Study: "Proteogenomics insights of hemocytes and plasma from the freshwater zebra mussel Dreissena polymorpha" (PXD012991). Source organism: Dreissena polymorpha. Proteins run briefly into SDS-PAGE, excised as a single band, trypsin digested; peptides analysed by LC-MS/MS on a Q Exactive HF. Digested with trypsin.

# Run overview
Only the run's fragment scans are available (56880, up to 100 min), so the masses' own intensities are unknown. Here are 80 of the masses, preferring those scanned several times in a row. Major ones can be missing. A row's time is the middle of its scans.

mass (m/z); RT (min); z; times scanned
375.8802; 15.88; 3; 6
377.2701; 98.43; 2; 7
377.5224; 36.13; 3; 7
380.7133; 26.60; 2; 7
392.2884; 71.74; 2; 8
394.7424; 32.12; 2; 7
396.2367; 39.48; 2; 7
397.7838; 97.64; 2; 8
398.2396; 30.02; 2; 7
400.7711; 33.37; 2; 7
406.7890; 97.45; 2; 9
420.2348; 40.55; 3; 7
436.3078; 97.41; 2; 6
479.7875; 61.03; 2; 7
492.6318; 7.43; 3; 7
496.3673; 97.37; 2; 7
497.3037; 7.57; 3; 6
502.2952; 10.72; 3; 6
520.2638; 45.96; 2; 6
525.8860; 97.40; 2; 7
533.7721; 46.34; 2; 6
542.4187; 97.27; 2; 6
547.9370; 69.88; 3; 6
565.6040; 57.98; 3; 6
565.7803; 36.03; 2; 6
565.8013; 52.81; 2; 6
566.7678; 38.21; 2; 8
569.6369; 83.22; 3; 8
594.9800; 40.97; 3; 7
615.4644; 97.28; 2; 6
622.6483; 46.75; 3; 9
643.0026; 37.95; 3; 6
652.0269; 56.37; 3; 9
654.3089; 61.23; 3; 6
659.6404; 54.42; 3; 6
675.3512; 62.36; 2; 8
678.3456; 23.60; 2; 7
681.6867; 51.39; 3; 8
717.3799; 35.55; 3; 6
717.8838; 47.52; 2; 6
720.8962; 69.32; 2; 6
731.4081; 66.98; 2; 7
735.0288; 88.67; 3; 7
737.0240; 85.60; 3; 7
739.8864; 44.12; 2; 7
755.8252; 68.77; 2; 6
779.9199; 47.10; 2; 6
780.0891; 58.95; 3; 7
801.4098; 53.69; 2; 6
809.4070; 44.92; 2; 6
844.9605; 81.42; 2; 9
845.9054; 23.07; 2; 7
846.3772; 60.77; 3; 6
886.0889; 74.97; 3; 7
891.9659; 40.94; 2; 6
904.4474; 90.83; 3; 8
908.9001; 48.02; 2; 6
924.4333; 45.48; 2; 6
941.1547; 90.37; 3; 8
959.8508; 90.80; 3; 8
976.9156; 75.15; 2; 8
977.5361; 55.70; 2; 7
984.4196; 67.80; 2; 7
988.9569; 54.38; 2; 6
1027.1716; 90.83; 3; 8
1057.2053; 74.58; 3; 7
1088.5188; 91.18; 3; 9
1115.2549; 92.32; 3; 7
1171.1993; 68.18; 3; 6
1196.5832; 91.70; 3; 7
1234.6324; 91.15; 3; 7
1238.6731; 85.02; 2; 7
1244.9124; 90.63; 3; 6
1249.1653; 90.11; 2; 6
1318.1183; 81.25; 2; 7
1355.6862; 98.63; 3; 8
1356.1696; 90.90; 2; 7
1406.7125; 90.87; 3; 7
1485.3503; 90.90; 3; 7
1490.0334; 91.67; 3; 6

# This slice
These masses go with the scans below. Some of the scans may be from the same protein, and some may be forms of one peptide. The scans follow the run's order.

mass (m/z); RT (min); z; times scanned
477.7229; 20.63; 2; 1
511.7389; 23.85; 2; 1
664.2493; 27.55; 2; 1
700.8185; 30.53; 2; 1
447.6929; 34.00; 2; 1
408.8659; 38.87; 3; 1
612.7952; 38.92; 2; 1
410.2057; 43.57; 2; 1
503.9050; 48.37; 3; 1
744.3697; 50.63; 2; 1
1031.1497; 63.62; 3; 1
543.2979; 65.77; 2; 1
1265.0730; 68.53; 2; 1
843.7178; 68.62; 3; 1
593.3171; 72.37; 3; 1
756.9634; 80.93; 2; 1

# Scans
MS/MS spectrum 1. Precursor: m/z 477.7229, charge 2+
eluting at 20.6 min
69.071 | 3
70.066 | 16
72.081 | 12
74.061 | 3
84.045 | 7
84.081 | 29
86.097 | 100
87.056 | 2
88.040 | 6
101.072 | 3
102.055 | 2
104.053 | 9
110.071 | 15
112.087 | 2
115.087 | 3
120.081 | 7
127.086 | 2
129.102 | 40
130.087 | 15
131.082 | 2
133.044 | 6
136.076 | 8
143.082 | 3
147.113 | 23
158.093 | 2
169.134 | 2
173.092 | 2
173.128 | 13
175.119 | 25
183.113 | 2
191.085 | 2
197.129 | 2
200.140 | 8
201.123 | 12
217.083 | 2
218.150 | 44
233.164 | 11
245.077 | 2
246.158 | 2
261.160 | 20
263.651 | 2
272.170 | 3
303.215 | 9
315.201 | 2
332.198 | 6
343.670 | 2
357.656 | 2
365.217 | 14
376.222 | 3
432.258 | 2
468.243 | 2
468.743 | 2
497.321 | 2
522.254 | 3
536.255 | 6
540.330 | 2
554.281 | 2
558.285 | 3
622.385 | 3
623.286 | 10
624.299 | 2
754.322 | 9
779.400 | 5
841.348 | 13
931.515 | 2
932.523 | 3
Fragment annotation: 74.061 Imm-T, 84.045 Imm-Q-NH3, 84.081 Imm-K-NH3, 86.097 Imm-L/I, 101.072 Imm-Q, 104.053 Imm-M, 129.102 y1-H2O, 130.087 y1-NH3, 133.044 Imm-C(cam), 147.113 y1, 173.128 a2, 183.113 b2-H2O, 201.123 b2, 376.222 y3, 536.255 y4, 623.286 y5, 754.322 y6, 841.348 y7
Candidates, best first:
- ISMSC(cam)TQK, firm

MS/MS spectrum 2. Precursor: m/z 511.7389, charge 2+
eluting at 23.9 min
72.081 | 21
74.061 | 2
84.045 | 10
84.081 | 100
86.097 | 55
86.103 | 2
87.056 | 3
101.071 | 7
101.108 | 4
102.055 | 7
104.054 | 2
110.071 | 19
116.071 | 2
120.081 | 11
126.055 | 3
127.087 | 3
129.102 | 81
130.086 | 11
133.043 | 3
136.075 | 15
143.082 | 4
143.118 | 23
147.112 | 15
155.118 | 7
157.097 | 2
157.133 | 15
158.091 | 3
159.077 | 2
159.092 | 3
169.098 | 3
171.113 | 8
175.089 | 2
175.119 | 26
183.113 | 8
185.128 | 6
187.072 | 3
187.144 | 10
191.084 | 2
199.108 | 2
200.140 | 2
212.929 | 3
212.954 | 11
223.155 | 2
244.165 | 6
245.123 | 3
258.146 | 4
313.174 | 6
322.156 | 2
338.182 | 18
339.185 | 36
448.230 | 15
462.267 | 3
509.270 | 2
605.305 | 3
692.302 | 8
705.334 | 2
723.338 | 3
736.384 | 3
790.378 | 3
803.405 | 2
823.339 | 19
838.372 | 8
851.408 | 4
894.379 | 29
Fragment annotation: 84.045 Imm-E-H2O, 84.081 Imm-K-NH3, 101.108 a1, 102.055 Imm-E, 104.054 Imm-M, 158.091 y1-NH3, 159.092 Imm-W, 175.119 y1, 183.113 b2-NH3, 200.140 b2, 245.123 y2-NH3, 313.174 b3-H2O, 448.230 y3, 692.302 y5, 823.339 y6, 894.379 y7
Candidates, best first:
- KAMEDWSR, firm

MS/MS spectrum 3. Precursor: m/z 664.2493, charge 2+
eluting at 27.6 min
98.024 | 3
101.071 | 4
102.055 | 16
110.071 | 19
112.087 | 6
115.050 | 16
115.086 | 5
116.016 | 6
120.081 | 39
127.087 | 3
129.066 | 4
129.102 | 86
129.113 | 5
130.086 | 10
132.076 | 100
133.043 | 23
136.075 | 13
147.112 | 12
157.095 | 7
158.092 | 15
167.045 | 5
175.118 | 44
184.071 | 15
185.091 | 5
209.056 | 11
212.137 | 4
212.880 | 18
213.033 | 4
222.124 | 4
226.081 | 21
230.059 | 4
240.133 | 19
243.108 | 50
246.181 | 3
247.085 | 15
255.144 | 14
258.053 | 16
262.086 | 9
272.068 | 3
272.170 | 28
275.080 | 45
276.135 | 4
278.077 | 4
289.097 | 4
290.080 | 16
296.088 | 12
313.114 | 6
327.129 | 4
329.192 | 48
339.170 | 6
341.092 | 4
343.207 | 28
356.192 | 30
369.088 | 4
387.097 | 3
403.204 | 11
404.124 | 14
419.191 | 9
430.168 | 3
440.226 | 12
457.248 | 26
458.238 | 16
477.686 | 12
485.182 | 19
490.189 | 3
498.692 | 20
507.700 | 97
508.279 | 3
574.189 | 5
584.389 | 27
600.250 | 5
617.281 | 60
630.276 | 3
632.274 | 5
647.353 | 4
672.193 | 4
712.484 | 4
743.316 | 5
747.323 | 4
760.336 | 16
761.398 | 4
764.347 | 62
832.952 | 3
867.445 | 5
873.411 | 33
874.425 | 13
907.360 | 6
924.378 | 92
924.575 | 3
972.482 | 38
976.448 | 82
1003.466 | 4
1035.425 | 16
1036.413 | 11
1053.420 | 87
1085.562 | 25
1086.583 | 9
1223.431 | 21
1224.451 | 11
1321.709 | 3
Fragment annotation: 101.071 Imm-Q, 102.055 Imm-E, 112.087 Imm-R-NH3, 120.081 Imm-F, 129.113 Imm-R, 133.043 Imm-C(cam), 158.092 y1-NH3, 175.118 y1, 247.085 a2, 255.144 y2-NH3, 258.053 b2-NH3, 272.170 y2, 275.080 b2, 329.192 y3, 387.097 b3-NH3, 404.124 b3, 440.226 y4-NH3, 457.248 y4, 600.250 y5-NH3, 617.281 y5, 747.323 y6-NH3, 764.347 y6, 907.360 y7-NH3, 924.378 y7, 1053.420 y8
Candidates, best first:
- NC(cam)EC(cam)FC(cam)QGPR, good
Another precursor seems to contribute: NQIVIQNDNNR (2+), giving 243.108 b2, 356.192 b3, 403.204 y3, 632.274 y5, 760.336 y6, 873.411 y7, 972.482 y8, 1085.562 y9

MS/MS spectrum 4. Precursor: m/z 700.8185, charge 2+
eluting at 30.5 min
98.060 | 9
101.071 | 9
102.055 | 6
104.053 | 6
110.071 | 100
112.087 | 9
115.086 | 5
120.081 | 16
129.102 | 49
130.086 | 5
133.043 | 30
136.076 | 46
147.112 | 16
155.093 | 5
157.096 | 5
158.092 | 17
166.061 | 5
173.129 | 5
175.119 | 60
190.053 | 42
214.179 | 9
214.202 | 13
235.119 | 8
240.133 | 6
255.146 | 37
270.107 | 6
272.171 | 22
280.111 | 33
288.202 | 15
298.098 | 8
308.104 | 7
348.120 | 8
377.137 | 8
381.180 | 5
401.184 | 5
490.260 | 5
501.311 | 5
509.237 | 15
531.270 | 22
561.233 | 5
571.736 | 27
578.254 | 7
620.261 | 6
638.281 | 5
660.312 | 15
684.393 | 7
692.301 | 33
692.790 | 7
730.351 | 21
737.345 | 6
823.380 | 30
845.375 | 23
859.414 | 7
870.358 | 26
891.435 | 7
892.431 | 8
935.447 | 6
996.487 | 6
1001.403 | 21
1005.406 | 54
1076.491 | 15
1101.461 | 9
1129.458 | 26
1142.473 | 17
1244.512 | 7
Fragment annotation: 101.071 Imm-Q, 102.055 Imm-E, 104.053 Imm-M, 112.087 Imm-R-NH3, 120.081 Imm-F, 133.043 a1, 136.076 Imm-Y, 158.092 y1-NH3, 175.119 y1, 255.146 y2-NH3, 272.171 y2, 280.111 a2, 308.104 b2, 531.270 y4, 561.233 b4-NH3, 578.254 b4, 660.312 y5, 692.301 prec-NH3²⁺, 823.380 y6, 870.358 b6, 1001.403 b7, 1076.491 y8-NH3, 1101.461 a8, 1129.458 b8
Candidates, best first:
- C(cam)FNRYEMQPR, good

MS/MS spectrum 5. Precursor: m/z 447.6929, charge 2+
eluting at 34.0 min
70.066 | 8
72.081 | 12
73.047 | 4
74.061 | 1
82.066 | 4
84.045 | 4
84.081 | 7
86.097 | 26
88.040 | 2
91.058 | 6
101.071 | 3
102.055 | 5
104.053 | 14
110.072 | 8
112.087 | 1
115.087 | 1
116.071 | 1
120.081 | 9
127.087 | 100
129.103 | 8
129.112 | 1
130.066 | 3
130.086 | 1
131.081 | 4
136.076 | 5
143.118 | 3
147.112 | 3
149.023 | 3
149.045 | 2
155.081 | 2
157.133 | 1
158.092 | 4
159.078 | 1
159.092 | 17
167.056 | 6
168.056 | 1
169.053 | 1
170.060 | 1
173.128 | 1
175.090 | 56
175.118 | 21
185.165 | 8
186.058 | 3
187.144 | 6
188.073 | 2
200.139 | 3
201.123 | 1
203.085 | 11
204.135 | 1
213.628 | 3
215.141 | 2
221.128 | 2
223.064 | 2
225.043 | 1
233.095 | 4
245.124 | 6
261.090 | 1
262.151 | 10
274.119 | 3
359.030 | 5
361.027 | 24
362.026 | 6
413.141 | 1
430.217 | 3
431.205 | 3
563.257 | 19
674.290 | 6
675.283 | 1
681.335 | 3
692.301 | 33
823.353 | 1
Fragment annotation: 84.045 Imm-E-H2O, 88.040 Imm-D, 102.055 Imm-E, 104.053 Imm-M, 112.087 Imm-R-NH3, 129.112 Imm-R, 158.092 y1-NH3, 159.092 Imm-W, 175.090 a2, 175.118 y1, 203.085 b2, 245.124 y2-NH3, 262.151 y2, 430.217 y3-H2O, 431.205 y3-NH3, 563.257 y4, 674.290 y5-H2O, 692.301 y5
Candidates, best first:
- AMEDWSR, firm

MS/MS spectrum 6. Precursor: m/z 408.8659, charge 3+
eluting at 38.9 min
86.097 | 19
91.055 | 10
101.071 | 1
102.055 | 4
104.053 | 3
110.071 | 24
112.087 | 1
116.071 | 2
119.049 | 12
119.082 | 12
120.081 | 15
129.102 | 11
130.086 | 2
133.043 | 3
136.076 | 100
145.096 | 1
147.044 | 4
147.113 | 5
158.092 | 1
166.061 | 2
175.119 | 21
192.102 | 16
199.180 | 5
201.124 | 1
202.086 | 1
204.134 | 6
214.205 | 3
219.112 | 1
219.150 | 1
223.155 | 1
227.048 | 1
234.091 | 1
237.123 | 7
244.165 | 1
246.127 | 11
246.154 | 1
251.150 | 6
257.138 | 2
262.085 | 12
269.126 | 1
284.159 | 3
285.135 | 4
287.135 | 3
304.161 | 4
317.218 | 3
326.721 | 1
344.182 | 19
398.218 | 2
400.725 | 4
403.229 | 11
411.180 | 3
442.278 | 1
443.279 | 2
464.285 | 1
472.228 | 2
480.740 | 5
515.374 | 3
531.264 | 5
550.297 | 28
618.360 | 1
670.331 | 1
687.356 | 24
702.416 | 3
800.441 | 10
Fragment annotation: 86.097 Imm-L/I, 102.055 Imm-E, 110.071 Imm-H, 112.087 Imm-R-NH3, 120.081 Imm-F, 133.043 Imm-C(cam), 136.076 Imm-Y, 158.092 y1-NH3, 175.119 y1, 223.155 internal-LH-CO, 234.091 internal-TC(cam)-CO, 237.123 a2, 251.150 internal-LH, 257.138 internal-HF-CO, 262.085 internal-TC(cam), 285.135 internal-HF, 287.135 y2-NH3, 304.161 y2, 344.182 y5²⁺, 398.218 internal-LHF, 400.725 y6²⁺, 403.229 y3, 411.180 internal-C(cam)LH, 472.228 y7-NH3²⁺, 480.740 y7²⁺, 531.264 y8²⁺, 550.297 y4, 670.331 y5-NH3, 687.356 y5, 800.441 y6
Candidates, best first:
- YTC(cam)LHFVER, firm

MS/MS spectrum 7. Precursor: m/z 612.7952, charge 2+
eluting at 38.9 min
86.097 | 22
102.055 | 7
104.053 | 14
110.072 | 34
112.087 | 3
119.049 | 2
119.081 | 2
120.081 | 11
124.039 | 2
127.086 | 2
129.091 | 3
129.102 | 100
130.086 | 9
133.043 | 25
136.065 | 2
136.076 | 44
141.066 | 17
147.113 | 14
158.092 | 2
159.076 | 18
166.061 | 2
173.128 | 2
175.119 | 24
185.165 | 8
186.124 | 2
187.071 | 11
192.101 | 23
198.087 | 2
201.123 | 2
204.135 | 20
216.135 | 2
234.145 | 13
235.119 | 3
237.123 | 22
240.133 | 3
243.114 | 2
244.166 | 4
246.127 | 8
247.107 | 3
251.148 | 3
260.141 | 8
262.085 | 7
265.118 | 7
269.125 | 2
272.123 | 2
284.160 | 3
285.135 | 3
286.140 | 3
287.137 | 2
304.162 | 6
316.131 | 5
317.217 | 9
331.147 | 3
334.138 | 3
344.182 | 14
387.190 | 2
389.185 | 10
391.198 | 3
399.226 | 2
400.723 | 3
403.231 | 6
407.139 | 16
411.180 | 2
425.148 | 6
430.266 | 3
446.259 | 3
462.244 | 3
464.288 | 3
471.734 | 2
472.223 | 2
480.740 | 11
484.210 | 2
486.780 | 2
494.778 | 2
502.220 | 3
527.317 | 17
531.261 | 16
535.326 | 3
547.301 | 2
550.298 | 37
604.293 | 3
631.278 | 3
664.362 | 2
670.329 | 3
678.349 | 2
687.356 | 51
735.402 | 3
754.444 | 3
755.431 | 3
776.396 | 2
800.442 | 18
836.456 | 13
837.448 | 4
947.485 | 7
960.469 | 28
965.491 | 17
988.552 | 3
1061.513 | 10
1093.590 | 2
Same neutral mass as scan 6, at another charge and at about the same time. Recurring here: scan 6's y3, y4, y5, y5²⁺, y6, y6²⁺, y7²⁺ and y8²⁺.
Fragment annotation: 86.097 Imm-L/I, 102.055 Imm-E, 110.072 Imm-H, 112.087 Imm-R-NH3, 120.081 Imm-F, 133.043 Imm-C(cam), 136.076 Imm-Y, 158.092 y1-NH3, 175.119 y1, 237.123 a2, 247.107 b2-H2O, 251.148 internal-LH, 262.085 internal-TC(cam), 265.118 b2, 285.135 internal-HF, 287.137 y2-NH3, 304.162 y2, 344.182 y5²⁺, 400.723 y6²⁺, 403.231 y3, 407.139 b3-H2O, 411.180 internal-C(cam)LH, 425.148 b3, 471.734 y7-H2O²⁺, 472.223 y7-NH3²⁺, 480.740 y7²⁺, 531.261 y8²⁺, 550.298 y4, 670.329 y5-NH3, 687.356 y5, 800.442 y6, 960.469 y7, 1061.513 y8
Candidates, best first:
- YTC(cam)LHFVER, firm
Another precursor seems to contribute: MKETAEAFLGK (2+), giving 147.113 y1, 204.135 y2, 260.141 b2, 317.217 y3, 389.185 b3, 464.288 y4, 535.326 y5, 664.362 y6, 735.402 y7, 836.456 y8, 965.491 y9, 1093.590 y10

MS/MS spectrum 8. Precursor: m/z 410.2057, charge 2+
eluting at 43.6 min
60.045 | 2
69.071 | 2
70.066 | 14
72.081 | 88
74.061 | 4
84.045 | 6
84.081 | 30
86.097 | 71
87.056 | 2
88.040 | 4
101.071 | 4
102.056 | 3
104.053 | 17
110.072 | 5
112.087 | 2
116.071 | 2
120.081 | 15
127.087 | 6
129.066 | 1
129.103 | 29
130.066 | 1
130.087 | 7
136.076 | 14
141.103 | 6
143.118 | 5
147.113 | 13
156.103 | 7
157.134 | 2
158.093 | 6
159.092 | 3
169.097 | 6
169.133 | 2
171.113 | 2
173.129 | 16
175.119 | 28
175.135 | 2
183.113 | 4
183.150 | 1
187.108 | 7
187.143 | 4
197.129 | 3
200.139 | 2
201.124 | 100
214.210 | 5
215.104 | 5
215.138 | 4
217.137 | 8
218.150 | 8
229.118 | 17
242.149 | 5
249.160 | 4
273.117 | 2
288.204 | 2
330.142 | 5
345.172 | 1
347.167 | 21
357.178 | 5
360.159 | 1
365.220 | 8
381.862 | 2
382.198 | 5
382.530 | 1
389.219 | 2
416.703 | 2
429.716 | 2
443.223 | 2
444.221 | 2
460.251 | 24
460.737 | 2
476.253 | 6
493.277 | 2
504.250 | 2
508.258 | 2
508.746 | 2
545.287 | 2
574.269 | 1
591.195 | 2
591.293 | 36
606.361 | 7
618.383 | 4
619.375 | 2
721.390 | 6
Fragment annotation: 86.097 Imm-L/I, 88.040 a1, 104.053 Imm-M, 112.087 Imm-R-NH3, 143.118 internal-LG-CO, 158.093 y1-NH3, 171.113 internal-LG, 175.119 y1, 201.124 a2, 229.118 b2, 273.117 y2-NH3, 330.142 y3-NH3, 347.167 y3, 360.159 b3, 443.223 y4-NH3, 460.251 y4, 574.269 y5-NH3, 591.293 y5
Candidates, best first:
- DIMLGDR, good
Another precursor seems to contribute: VDIQFAK (2+), giving 147.113 y1, 215.104 b2, 218.150 y2, 365.220 y3, 493.277 y4, 606.361 y5, 721.390 y6

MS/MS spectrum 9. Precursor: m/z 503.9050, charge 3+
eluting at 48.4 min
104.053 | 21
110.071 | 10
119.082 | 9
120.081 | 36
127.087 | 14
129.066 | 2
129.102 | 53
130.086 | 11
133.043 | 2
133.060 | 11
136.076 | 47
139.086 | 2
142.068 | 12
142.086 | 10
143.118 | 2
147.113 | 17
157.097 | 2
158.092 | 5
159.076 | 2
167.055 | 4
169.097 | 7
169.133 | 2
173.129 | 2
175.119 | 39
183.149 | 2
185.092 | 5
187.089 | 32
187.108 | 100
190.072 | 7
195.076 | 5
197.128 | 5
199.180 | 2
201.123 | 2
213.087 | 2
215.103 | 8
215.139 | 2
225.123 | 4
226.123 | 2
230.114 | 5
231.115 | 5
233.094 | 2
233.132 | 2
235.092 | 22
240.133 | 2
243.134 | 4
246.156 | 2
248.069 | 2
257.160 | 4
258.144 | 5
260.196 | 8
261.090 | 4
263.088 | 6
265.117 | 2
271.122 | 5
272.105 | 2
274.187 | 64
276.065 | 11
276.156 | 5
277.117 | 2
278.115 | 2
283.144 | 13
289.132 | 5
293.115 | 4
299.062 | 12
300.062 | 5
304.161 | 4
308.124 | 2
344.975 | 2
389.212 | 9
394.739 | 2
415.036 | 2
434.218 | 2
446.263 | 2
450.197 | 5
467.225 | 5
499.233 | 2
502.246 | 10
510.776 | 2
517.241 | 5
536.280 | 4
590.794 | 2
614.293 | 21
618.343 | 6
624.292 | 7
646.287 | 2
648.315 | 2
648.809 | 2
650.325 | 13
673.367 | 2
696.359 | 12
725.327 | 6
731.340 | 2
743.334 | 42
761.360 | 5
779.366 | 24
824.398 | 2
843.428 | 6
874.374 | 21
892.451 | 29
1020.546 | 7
Fragment annotation: 120.081 Imm-F, 133.043 Imm-C(cam), 158.092 y1-NH3, 175.119 y1, 187.108 a2, 215.103 b2, 257.160 y2-NH3, 274.187 y2, 389.212 y3, 510.776 y8²⁺, 517.241 internal-DC(cam)KI, 536.280 y4, 590.794 y9²⁺, 650.325 y5, 731.340 b6, 761.360 y6-H2O, 779.366 y6, 892.451 y7, 1020.546 y8
Candidates, best first:
- DVDC(cam)KIENFDVR, firm

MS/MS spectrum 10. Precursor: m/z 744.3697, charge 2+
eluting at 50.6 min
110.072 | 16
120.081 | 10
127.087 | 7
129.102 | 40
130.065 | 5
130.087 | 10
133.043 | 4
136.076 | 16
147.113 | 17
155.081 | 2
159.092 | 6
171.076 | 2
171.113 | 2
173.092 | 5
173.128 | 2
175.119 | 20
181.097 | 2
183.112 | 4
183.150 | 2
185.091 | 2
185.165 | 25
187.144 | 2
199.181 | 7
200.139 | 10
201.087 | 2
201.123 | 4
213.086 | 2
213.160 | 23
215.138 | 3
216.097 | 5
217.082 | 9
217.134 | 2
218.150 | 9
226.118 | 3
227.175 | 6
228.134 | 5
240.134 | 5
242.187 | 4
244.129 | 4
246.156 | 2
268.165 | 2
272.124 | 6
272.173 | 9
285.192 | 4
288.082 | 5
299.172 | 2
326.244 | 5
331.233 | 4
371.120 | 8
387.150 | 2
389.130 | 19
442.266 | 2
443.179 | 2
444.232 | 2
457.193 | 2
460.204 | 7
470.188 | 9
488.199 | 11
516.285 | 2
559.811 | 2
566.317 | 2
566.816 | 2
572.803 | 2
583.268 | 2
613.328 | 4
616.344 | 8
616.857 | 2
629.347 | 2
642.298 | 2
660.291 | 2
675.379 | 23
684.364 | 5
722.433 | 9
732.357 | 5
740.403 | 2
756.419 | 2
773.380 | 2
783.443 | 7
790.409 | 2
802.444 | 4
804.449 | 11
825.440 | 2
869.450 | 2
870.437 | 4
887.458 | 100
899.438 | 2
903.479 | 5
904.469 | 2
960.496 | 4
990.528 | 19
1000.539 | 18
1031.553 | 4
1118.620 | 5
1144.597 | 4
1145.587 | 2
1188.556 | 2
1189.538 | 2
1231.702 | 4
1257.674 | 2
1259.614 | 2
Fragment annotation: 175.119 y1, 217.082 b2, 246.156 y2, 272.124 internal-GDV, 288.082 internal-DGD, 371.120 b4-H2O, 387.150 internal-DGDV, 389.130 b4, 444.232 y9²⁺, 460.204 a5, 470.188 b5-H2O, 488.199 b5, 583.268 b6-H2O, 675.379 y7, 773.380 y8-NH3, 790.409 y8, 869.450 y9-H2O, 870.437 y9-NH3, 887.458 y9, 1000.539 y10
Candidates, best first:
- TDGDVIPDGSSVVAR, firm

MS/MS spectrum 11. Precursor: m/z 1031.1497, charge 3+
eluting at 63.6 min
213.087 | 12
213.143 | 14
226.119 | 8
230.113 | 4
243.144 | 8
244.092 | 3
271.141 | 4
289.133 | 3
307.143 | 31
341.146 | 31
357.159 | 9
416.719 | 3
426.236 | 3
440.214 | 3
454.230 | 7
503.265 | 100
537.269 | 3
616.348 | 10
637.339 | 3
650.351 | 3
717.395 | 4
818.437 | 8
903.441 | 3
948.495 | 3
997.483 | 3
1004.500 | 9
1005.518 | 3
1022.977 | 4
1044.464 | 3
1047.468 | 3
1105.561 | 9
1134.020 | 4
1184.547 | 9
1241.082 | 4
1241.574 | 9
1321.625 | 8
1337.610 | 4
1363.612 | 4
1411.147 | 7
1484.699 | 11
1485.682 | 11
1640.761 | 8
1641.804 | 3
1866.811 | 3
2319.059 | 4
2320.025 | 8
Fragment annotation: 213.087 internal-PD, 243.144 a3, 244.092 internal-DQ, 271.141 b3, 289.133 y2-H2O, 307.143 y2, 341.146 internal-PDQ, 357.159 internal-PVC(cam), 440.214 internal-VPDQ, 454.230 internal-PDQL, 503.265 y4, 616.348 y5, 717.395 y6, 818.437 y7, 1004.500 y9, 1044.464 b19²⁺, 1105.561 y10, 1134.020 y20²⁺, 1184.547 y21²⁺, 1241.082 y22²⁺, 1241.574 y22²⁺ M+1, 1321.625 y12, 1411.147 y25²⁺, 1484.699 y13, 1640.761 y15
Candidates, best first:
- GNVPDQLTLTC(cam)DHGVYSETGETTLPVC(cam)K, firm

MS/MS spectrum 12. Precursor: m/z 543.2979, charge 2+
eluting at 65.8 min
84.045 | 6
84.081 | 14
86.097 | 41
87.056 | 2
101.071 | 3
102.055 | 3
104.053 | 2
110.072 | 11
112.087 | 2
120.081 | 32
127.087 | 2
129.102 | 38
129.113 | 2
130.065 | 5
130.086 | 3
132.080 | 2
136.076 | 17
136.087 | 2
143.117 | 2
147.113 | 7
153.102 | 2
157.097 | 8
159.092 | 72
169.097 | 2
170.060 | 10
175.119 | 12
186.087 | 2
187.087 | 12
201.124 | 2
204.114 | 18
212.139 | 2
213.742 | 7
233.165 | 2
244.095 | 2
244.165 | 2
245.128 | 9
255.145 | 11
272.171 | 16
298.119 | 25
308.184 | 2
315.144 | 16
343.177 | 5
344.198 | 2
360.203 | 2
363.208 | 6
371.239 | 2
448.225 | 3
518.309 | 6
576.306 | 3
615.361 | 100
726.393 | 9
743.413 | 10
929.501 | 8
Fragment annotation: 84.045 Imm-Q-NH3, 101.071 Imm-Q, 112.087 Imm-R-NH3, 120.081 Imm-F, 129.102 a2, 129.113 Imm-R, 157.097 b2, 159.092 Imm-W, 175.119 y1, 245.128 internal-PF, 255.145 y2-NH3, 272.171 y2, 308.184 y5²⁺, 315.144 internal-WQ, 343.177 b3, 344.198 internal-PFV, 371.239 y3, 518.309 y4, 615.361 y5, 726.393 y6-NH3, 743.413 y6, 929.501 y7
Candidates, best first:
- GVWQPFVPR, firm

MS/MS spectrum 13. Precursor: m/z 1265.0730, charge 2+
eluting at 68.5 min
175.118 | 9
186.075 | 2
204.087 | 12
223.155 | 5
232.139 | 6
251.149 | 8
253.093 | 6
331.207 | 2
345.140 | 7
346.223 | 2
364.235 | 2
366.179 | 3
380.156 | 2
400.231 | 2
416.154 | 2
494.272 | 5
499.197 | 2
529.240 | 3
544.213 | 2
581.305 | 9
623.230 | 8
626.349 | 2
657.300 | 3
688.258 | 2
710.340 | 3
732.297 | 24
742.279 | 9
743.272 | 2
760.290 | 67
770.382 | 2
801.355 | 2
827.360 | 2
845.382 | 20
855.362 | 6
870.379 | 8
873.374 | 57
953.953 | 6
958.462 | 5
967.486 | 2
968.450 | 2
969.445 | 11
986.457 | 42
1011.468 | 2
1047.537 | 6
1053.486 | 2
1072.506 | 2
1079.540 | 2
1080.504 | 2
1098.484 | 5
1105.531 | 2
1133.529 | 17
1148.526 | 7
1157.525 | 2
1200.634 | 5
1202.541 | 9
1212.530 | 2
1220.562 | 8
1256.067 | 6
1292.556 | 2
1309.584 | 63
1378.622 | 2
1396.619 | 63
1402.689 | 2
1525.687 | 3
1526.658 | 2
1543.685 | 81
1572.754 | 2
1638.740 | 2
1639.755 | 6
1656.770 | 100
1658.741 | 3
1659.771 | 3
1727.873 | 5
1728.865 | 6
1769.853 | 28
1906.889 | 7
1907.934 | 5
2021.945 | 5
Fragment annotation: 175.118 y1, 223.155 internal-HI-CO, 232.139 y2, 251.149 internal-HI, 253.093 internal-DH, 331.207 y3, 345.140 b3, 364.235 internal-HII, 366.179 internal-DHI, 416.154 internal-YDH, 494.272 y4, 529.240 internal-YDHI, 544.213 internal-QYDH, 581.305 y5, 623.230 b5, 710.340 y6, 732.297 a6, 742.279 b6-H2O, 743.272 b6-NH3, 760.290 b6, 845.382 a7, 855.362 b7-H2O, 870.379 y7, 873.374 b7, 953.953 y16²⁺, 958.462 a8, 968.450 b8-H2O, 969.445 y8, 986.457 b8, 1011.468 y17²⁺, 1098.484 y9, 1105.531 a9, 1133.529 b9, 1148.526 y19-NH3²⁺, 1202.541 b10-H2O, 1212.530 y10, 1220.562 b10, 1256.067 prec-H2O²⁺, 1292.556 y11-NH3, 1309.584 y11, 1378.622 y12-H2O, 1396.619 y12, 1525.687 y13-H2O, 1526.658 y13-NH3, 1543.685 y13, 1638.740 y14-H2O, 1639.755 y14-NH3, 1656.770 y14, 1659.771 b14, 1769.853 y15, 1906.889 y16, 2021.945 y17
Candidates, best first:
- TDQYDHIIFSPNEVC(cam)ESYVGR, firm

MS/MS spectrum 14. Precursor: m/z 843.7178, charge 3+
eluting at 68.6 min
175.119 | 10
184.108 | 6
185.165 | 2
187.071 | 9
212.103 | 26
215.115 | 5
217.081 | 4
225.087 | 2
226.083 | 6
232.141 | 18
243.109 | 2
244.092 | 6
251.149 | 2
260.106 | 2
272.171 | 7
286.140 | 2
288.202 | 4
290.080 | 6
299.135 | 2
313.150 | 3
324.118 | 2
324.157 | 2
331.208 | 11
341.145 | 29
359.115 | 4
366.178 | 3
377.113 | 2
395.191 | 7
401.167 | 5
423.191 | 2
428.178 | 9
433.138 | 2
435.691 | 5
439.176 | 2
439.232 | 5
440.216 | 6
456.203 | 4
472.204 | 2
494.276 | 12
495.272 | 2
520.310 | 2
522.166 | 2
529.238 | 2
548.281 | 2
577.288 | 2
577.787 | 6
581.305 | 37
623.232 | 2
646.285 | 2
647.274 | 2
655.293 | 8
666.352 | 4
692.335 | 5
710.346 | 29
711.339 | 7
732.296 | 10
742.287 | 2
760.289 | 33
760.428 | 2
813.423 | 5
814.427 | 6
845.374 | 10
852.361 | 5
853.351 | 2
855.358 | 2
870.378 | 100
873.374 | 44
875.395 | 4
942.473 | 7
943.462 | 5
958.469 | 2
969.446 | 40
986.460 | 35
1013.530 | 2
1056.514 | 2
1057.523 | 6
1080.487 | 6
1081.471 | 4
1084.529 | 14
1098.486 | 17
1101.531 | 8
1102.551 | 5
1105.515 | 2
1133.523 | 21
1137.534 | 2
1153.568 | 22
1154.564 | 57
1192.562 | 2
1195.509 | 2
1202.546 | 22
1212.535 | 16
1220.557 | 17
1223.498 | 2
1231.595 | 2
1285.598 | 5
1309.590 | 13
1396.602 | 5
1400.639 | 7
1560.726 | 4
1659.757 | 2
Same neutral mass as scan 13, in a different charge state and at about the same time. Shared peaks include scan 13's y5, y6, y7, y8, y9, y10, y11 and y12.
Fragment annotation: 175.119 y1, 184.108 internal-PN-CO, 212.103 internal-PN, 215.115 y2-NH3, 217.081 b2, 232.141 y2, 244.092 internal-DQ, 251.149 internal-HI, 260.106 internal-VC(cam), 290.080 internal-C(cam)E, 299.135 internal-SPN, 331.208 y3, 341.145 internal-PNE, 366.178 internal-DHI, 377.113 internal-C(cam)ES, 428.178 internal-SPNE, 435.691 y7²⁺, 440.216 internal-PNEV, 494.276 y4, 529.238 internal-YDHI, 581.305 y5, 623.232 b5, 646.285 y11-H2O²⁺, 655.293 y11²⁺, 692.335 y6-H2O, 710.346 y6, 732.296 a6, 742.287 b6-H2O, 760.289 b6, 845.374 a7, 852.361 y7-H2O, 853.351 y7-NH3, 855.358 b7-H2O, 870.378 y7, 873.374 b7, 958.469 a8, 969.446 y8, 986.460 b8, 1080.487 y9-H2O, 1081.471 y9-NH3, 1098.486 y9, 1133.523 b9, 1192.562 a10, 1195.509 y10-NH3, 1202.546 b10-H2O, 1212.535 y10, 1220.557 b10, 1309.590 y11, 1396.602 y12, 1659.757 b14
Candidates, best first:
- TDQYDHIIFSPNEVC(cam)ESYVGR, firm
Another precursor seems to contribute: GEVDMPNEFNIYTR (2+), giving 187.071 b2, 286.140 b3, 401.167 b4, 439.232 y3, 666.352 y5, 813.423 y6, 942.473 y7, 1056.514 y8, 1153.568 y9

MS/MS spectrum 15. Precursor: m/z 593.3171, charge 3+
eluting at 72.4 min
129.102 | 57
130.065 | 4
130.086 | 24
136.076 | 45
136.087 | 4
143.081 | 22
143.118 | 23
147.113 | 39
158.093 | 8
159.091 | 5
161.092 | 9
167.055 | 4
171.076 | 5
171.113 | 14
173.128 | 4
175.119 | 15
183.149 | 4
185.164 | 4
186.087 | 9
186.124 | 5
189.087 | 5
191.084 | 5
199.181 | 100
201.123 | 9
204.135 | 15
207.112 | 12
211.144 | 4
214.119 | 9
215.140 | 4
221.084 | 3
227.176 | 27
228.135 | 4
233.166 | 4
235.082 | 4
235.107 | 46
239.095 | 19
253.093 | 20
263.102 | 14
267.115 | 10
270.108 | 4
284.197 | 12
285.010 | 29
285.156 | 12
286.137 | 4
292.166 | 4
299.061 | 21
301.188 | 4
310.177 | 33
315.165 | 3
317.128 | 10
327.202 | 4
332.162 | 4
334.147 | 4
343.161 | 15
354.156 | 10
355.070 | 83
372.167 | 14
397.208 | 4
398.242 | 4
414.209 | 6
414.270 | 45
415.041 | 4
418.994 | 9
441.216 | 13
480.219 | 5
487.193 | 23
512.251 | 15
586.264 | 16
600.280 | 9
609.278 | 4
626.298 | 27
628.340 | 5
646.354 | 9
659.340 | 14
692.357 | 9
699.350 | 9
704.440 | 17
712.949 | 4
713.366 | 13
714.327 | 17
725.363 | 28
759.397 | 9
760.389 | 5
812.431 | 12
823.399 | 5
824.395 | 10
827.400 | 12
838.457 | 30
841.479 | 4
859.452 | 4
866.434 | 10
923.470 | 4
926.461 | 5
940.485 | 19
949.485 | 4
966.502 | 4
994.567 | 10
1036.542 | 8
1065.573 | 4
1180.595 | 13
Fragment annotation: 129.102 y1-H2O, 130.086 y1-NH3, 136.076 Imm-Y, 147.113 y1, 199.181 a2, 227.176 b2, 285.156 internal-VNA, 292.166 y2-H2O, 310.177 y2, 317.128 internal-NAM, 327.202 internal-IVN, 343.161 internal-DVQ, 354.156 internal-SFH-H2O, 372.167 internal-SFH, 398.242 internal-IVNA, 441.216 y3, 480.219 internal-HDVQ, 487.193 internal-SFHD, 512.251 y4, 609.278 y5-NH3, 626.298 y5, 659.340 y11²⁺, 713.366 b6, 725.363 y6, 812.431 b7, 838.457 y7, 923.470 b8-NH3, 940.485 b8, 949.485 y8-NH3, 966.502 y8, 1036.542 b9-NH3, 1065.573 y9, 1180.595 y10
Candidates, best first:
- LLSFHDVQIVNAMYK, firm

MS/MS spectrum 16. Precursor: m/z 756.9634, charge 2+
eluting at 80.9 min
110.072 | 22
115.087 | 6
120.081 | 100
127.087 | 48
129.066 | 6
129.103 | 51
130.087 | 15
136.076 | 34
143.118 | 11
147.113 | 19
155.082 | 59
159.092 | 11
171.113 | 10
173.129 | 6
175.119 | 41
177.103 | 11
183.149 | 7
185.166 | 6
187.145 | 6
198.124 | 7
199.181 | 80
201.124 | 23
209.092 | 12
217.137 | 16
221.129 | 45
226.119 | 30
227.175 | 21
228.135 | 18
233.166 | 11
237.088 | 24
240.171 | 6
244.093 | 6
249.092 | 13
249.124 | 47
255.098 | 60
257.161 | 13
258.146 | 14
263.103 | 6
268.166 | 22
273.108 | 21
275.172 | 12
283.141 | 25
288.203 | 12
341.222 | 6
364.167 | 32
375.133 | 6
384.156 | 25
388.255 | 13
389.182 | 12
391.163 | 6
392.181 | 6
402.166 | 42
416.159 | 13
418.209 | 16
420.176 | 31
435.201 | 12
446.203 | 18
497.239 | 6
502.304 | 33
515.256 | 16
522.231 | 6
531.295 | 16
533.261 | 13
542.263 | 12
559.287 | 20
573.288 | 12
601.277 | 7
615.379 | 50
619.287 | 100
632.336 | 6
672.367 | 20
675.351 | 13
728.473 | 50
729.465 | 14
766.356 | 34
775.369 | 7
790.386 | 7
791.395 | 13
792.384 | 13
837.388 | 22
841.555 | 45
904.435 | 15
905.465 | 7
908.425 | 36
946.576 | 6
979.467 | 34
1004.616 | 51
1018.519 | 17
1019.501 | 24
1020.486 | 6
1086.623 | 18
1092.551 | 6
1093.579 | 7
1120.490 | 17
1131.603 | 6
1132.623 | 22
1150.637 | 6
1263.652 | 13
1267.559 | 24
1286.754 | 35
Fragment annotation: 129.103 y1-H2O, 130.087 y1-NH3, 136.076 Imm-Y, 147.113 y1, 199.181 a2, 227.175 b2, 257.161 y2-H2O, 258.146 y2-NH3, 275.172 y2, 283.141 internal-GPQ, 341.222 internal-LLN, 388.255 y3, 389.182 internal-PQY, 446.203 internal-GPQY, 502.304 y4, 615.379 y5, 672.367 b6, 728.473 y6, 841.555 y7, 1004.616 y8, 1286.754 y11
Candidates, best first:
- IIGPQYILLNLQK, firm
Another precursor seems to contribute: GPLLMQDFVFTDEMAHFNR (3+), giving 155.082 b2, 175.119 y1, 268.166 b3, 573.288 y4, 775.369 y6, 1120.490 y9, 1267.559 y10

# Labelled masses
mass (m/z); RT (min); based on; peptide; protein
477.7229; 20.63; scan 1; ISMSC(cam)TQK; Metalloendopeptidase (A0A9D4FCS7)
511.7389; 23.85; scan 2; KAMEDWSR; Metalloendopeptidase (A0A9D4FCS7)
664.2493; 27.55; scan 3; NC(cam)EC(cam)FC(cam)QGPR; Metalloendopeptidase (A0A9D4FCS7)
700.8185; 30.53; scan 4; C(cam)FNRYEMQPR; a variant or close relative of Metalloendopeptidase (A0A9D4FCS7)
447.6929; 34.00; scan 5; AMEDWSR; Metalloendopeptidase (A0A9D4FCS7)
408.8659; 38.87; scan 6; YTC(cam)LHFVER; Metalloendopeptidase (A0A9D4FCS7)
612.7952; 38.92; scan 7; YTC(cam)LHFVER; Metalloendopeptidase (A0A9D4FCS7)
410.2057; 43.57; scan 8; DIMLGDR; Metalloendopeptidase (A0A9D4FCS7)
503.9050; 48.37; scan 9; DVDC(cam)KIENFDVR; Metalloendopeptidase (A0A9D4FCS7)
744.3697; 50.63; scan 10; TDGDVIPDGSSVVAR; a variant or close relative of Metalloendopeptidase (A0A9D4FCS7)
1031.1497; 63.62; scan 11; GNVPDQLTLTC(cam)DHGVYSETGETTLPVC(cam)K; Metalloendopeptidase (A0A9D4FCS7)
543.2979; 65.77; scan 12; GVWQPFVPR; a variant or close relative of Metalloendopeptidase (A0A9D4FCS7)
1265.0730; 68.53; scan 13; TDQYDHIIFSPNEVC(cam)ESYVGR; Metalloendopeptidase (A0A9D4FCS7)
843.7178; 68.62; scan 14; TDQYDHIIFSPNEVC(cam)ESYVGR; Metalloendopeptidase (A0A9D4FCS7)
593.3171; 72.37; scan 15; LLSFHDVQIVNAMYK; Metalloendopeptidase (A0A9D4FCS7)
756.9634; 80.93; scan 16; IIGPQYILLNLQK; Metalloendopeptidase (A0A9D4FCS7)

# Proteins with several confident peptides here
- Scans 1, 2, 3, 4, 5, 6, 7, 8, 9, 10, 11, 12, 13, 14, 15 and 16: 14 peptides of Metalloendopeptidase (DPMN_149958, A0A9D4FCS7) or of its close relatives.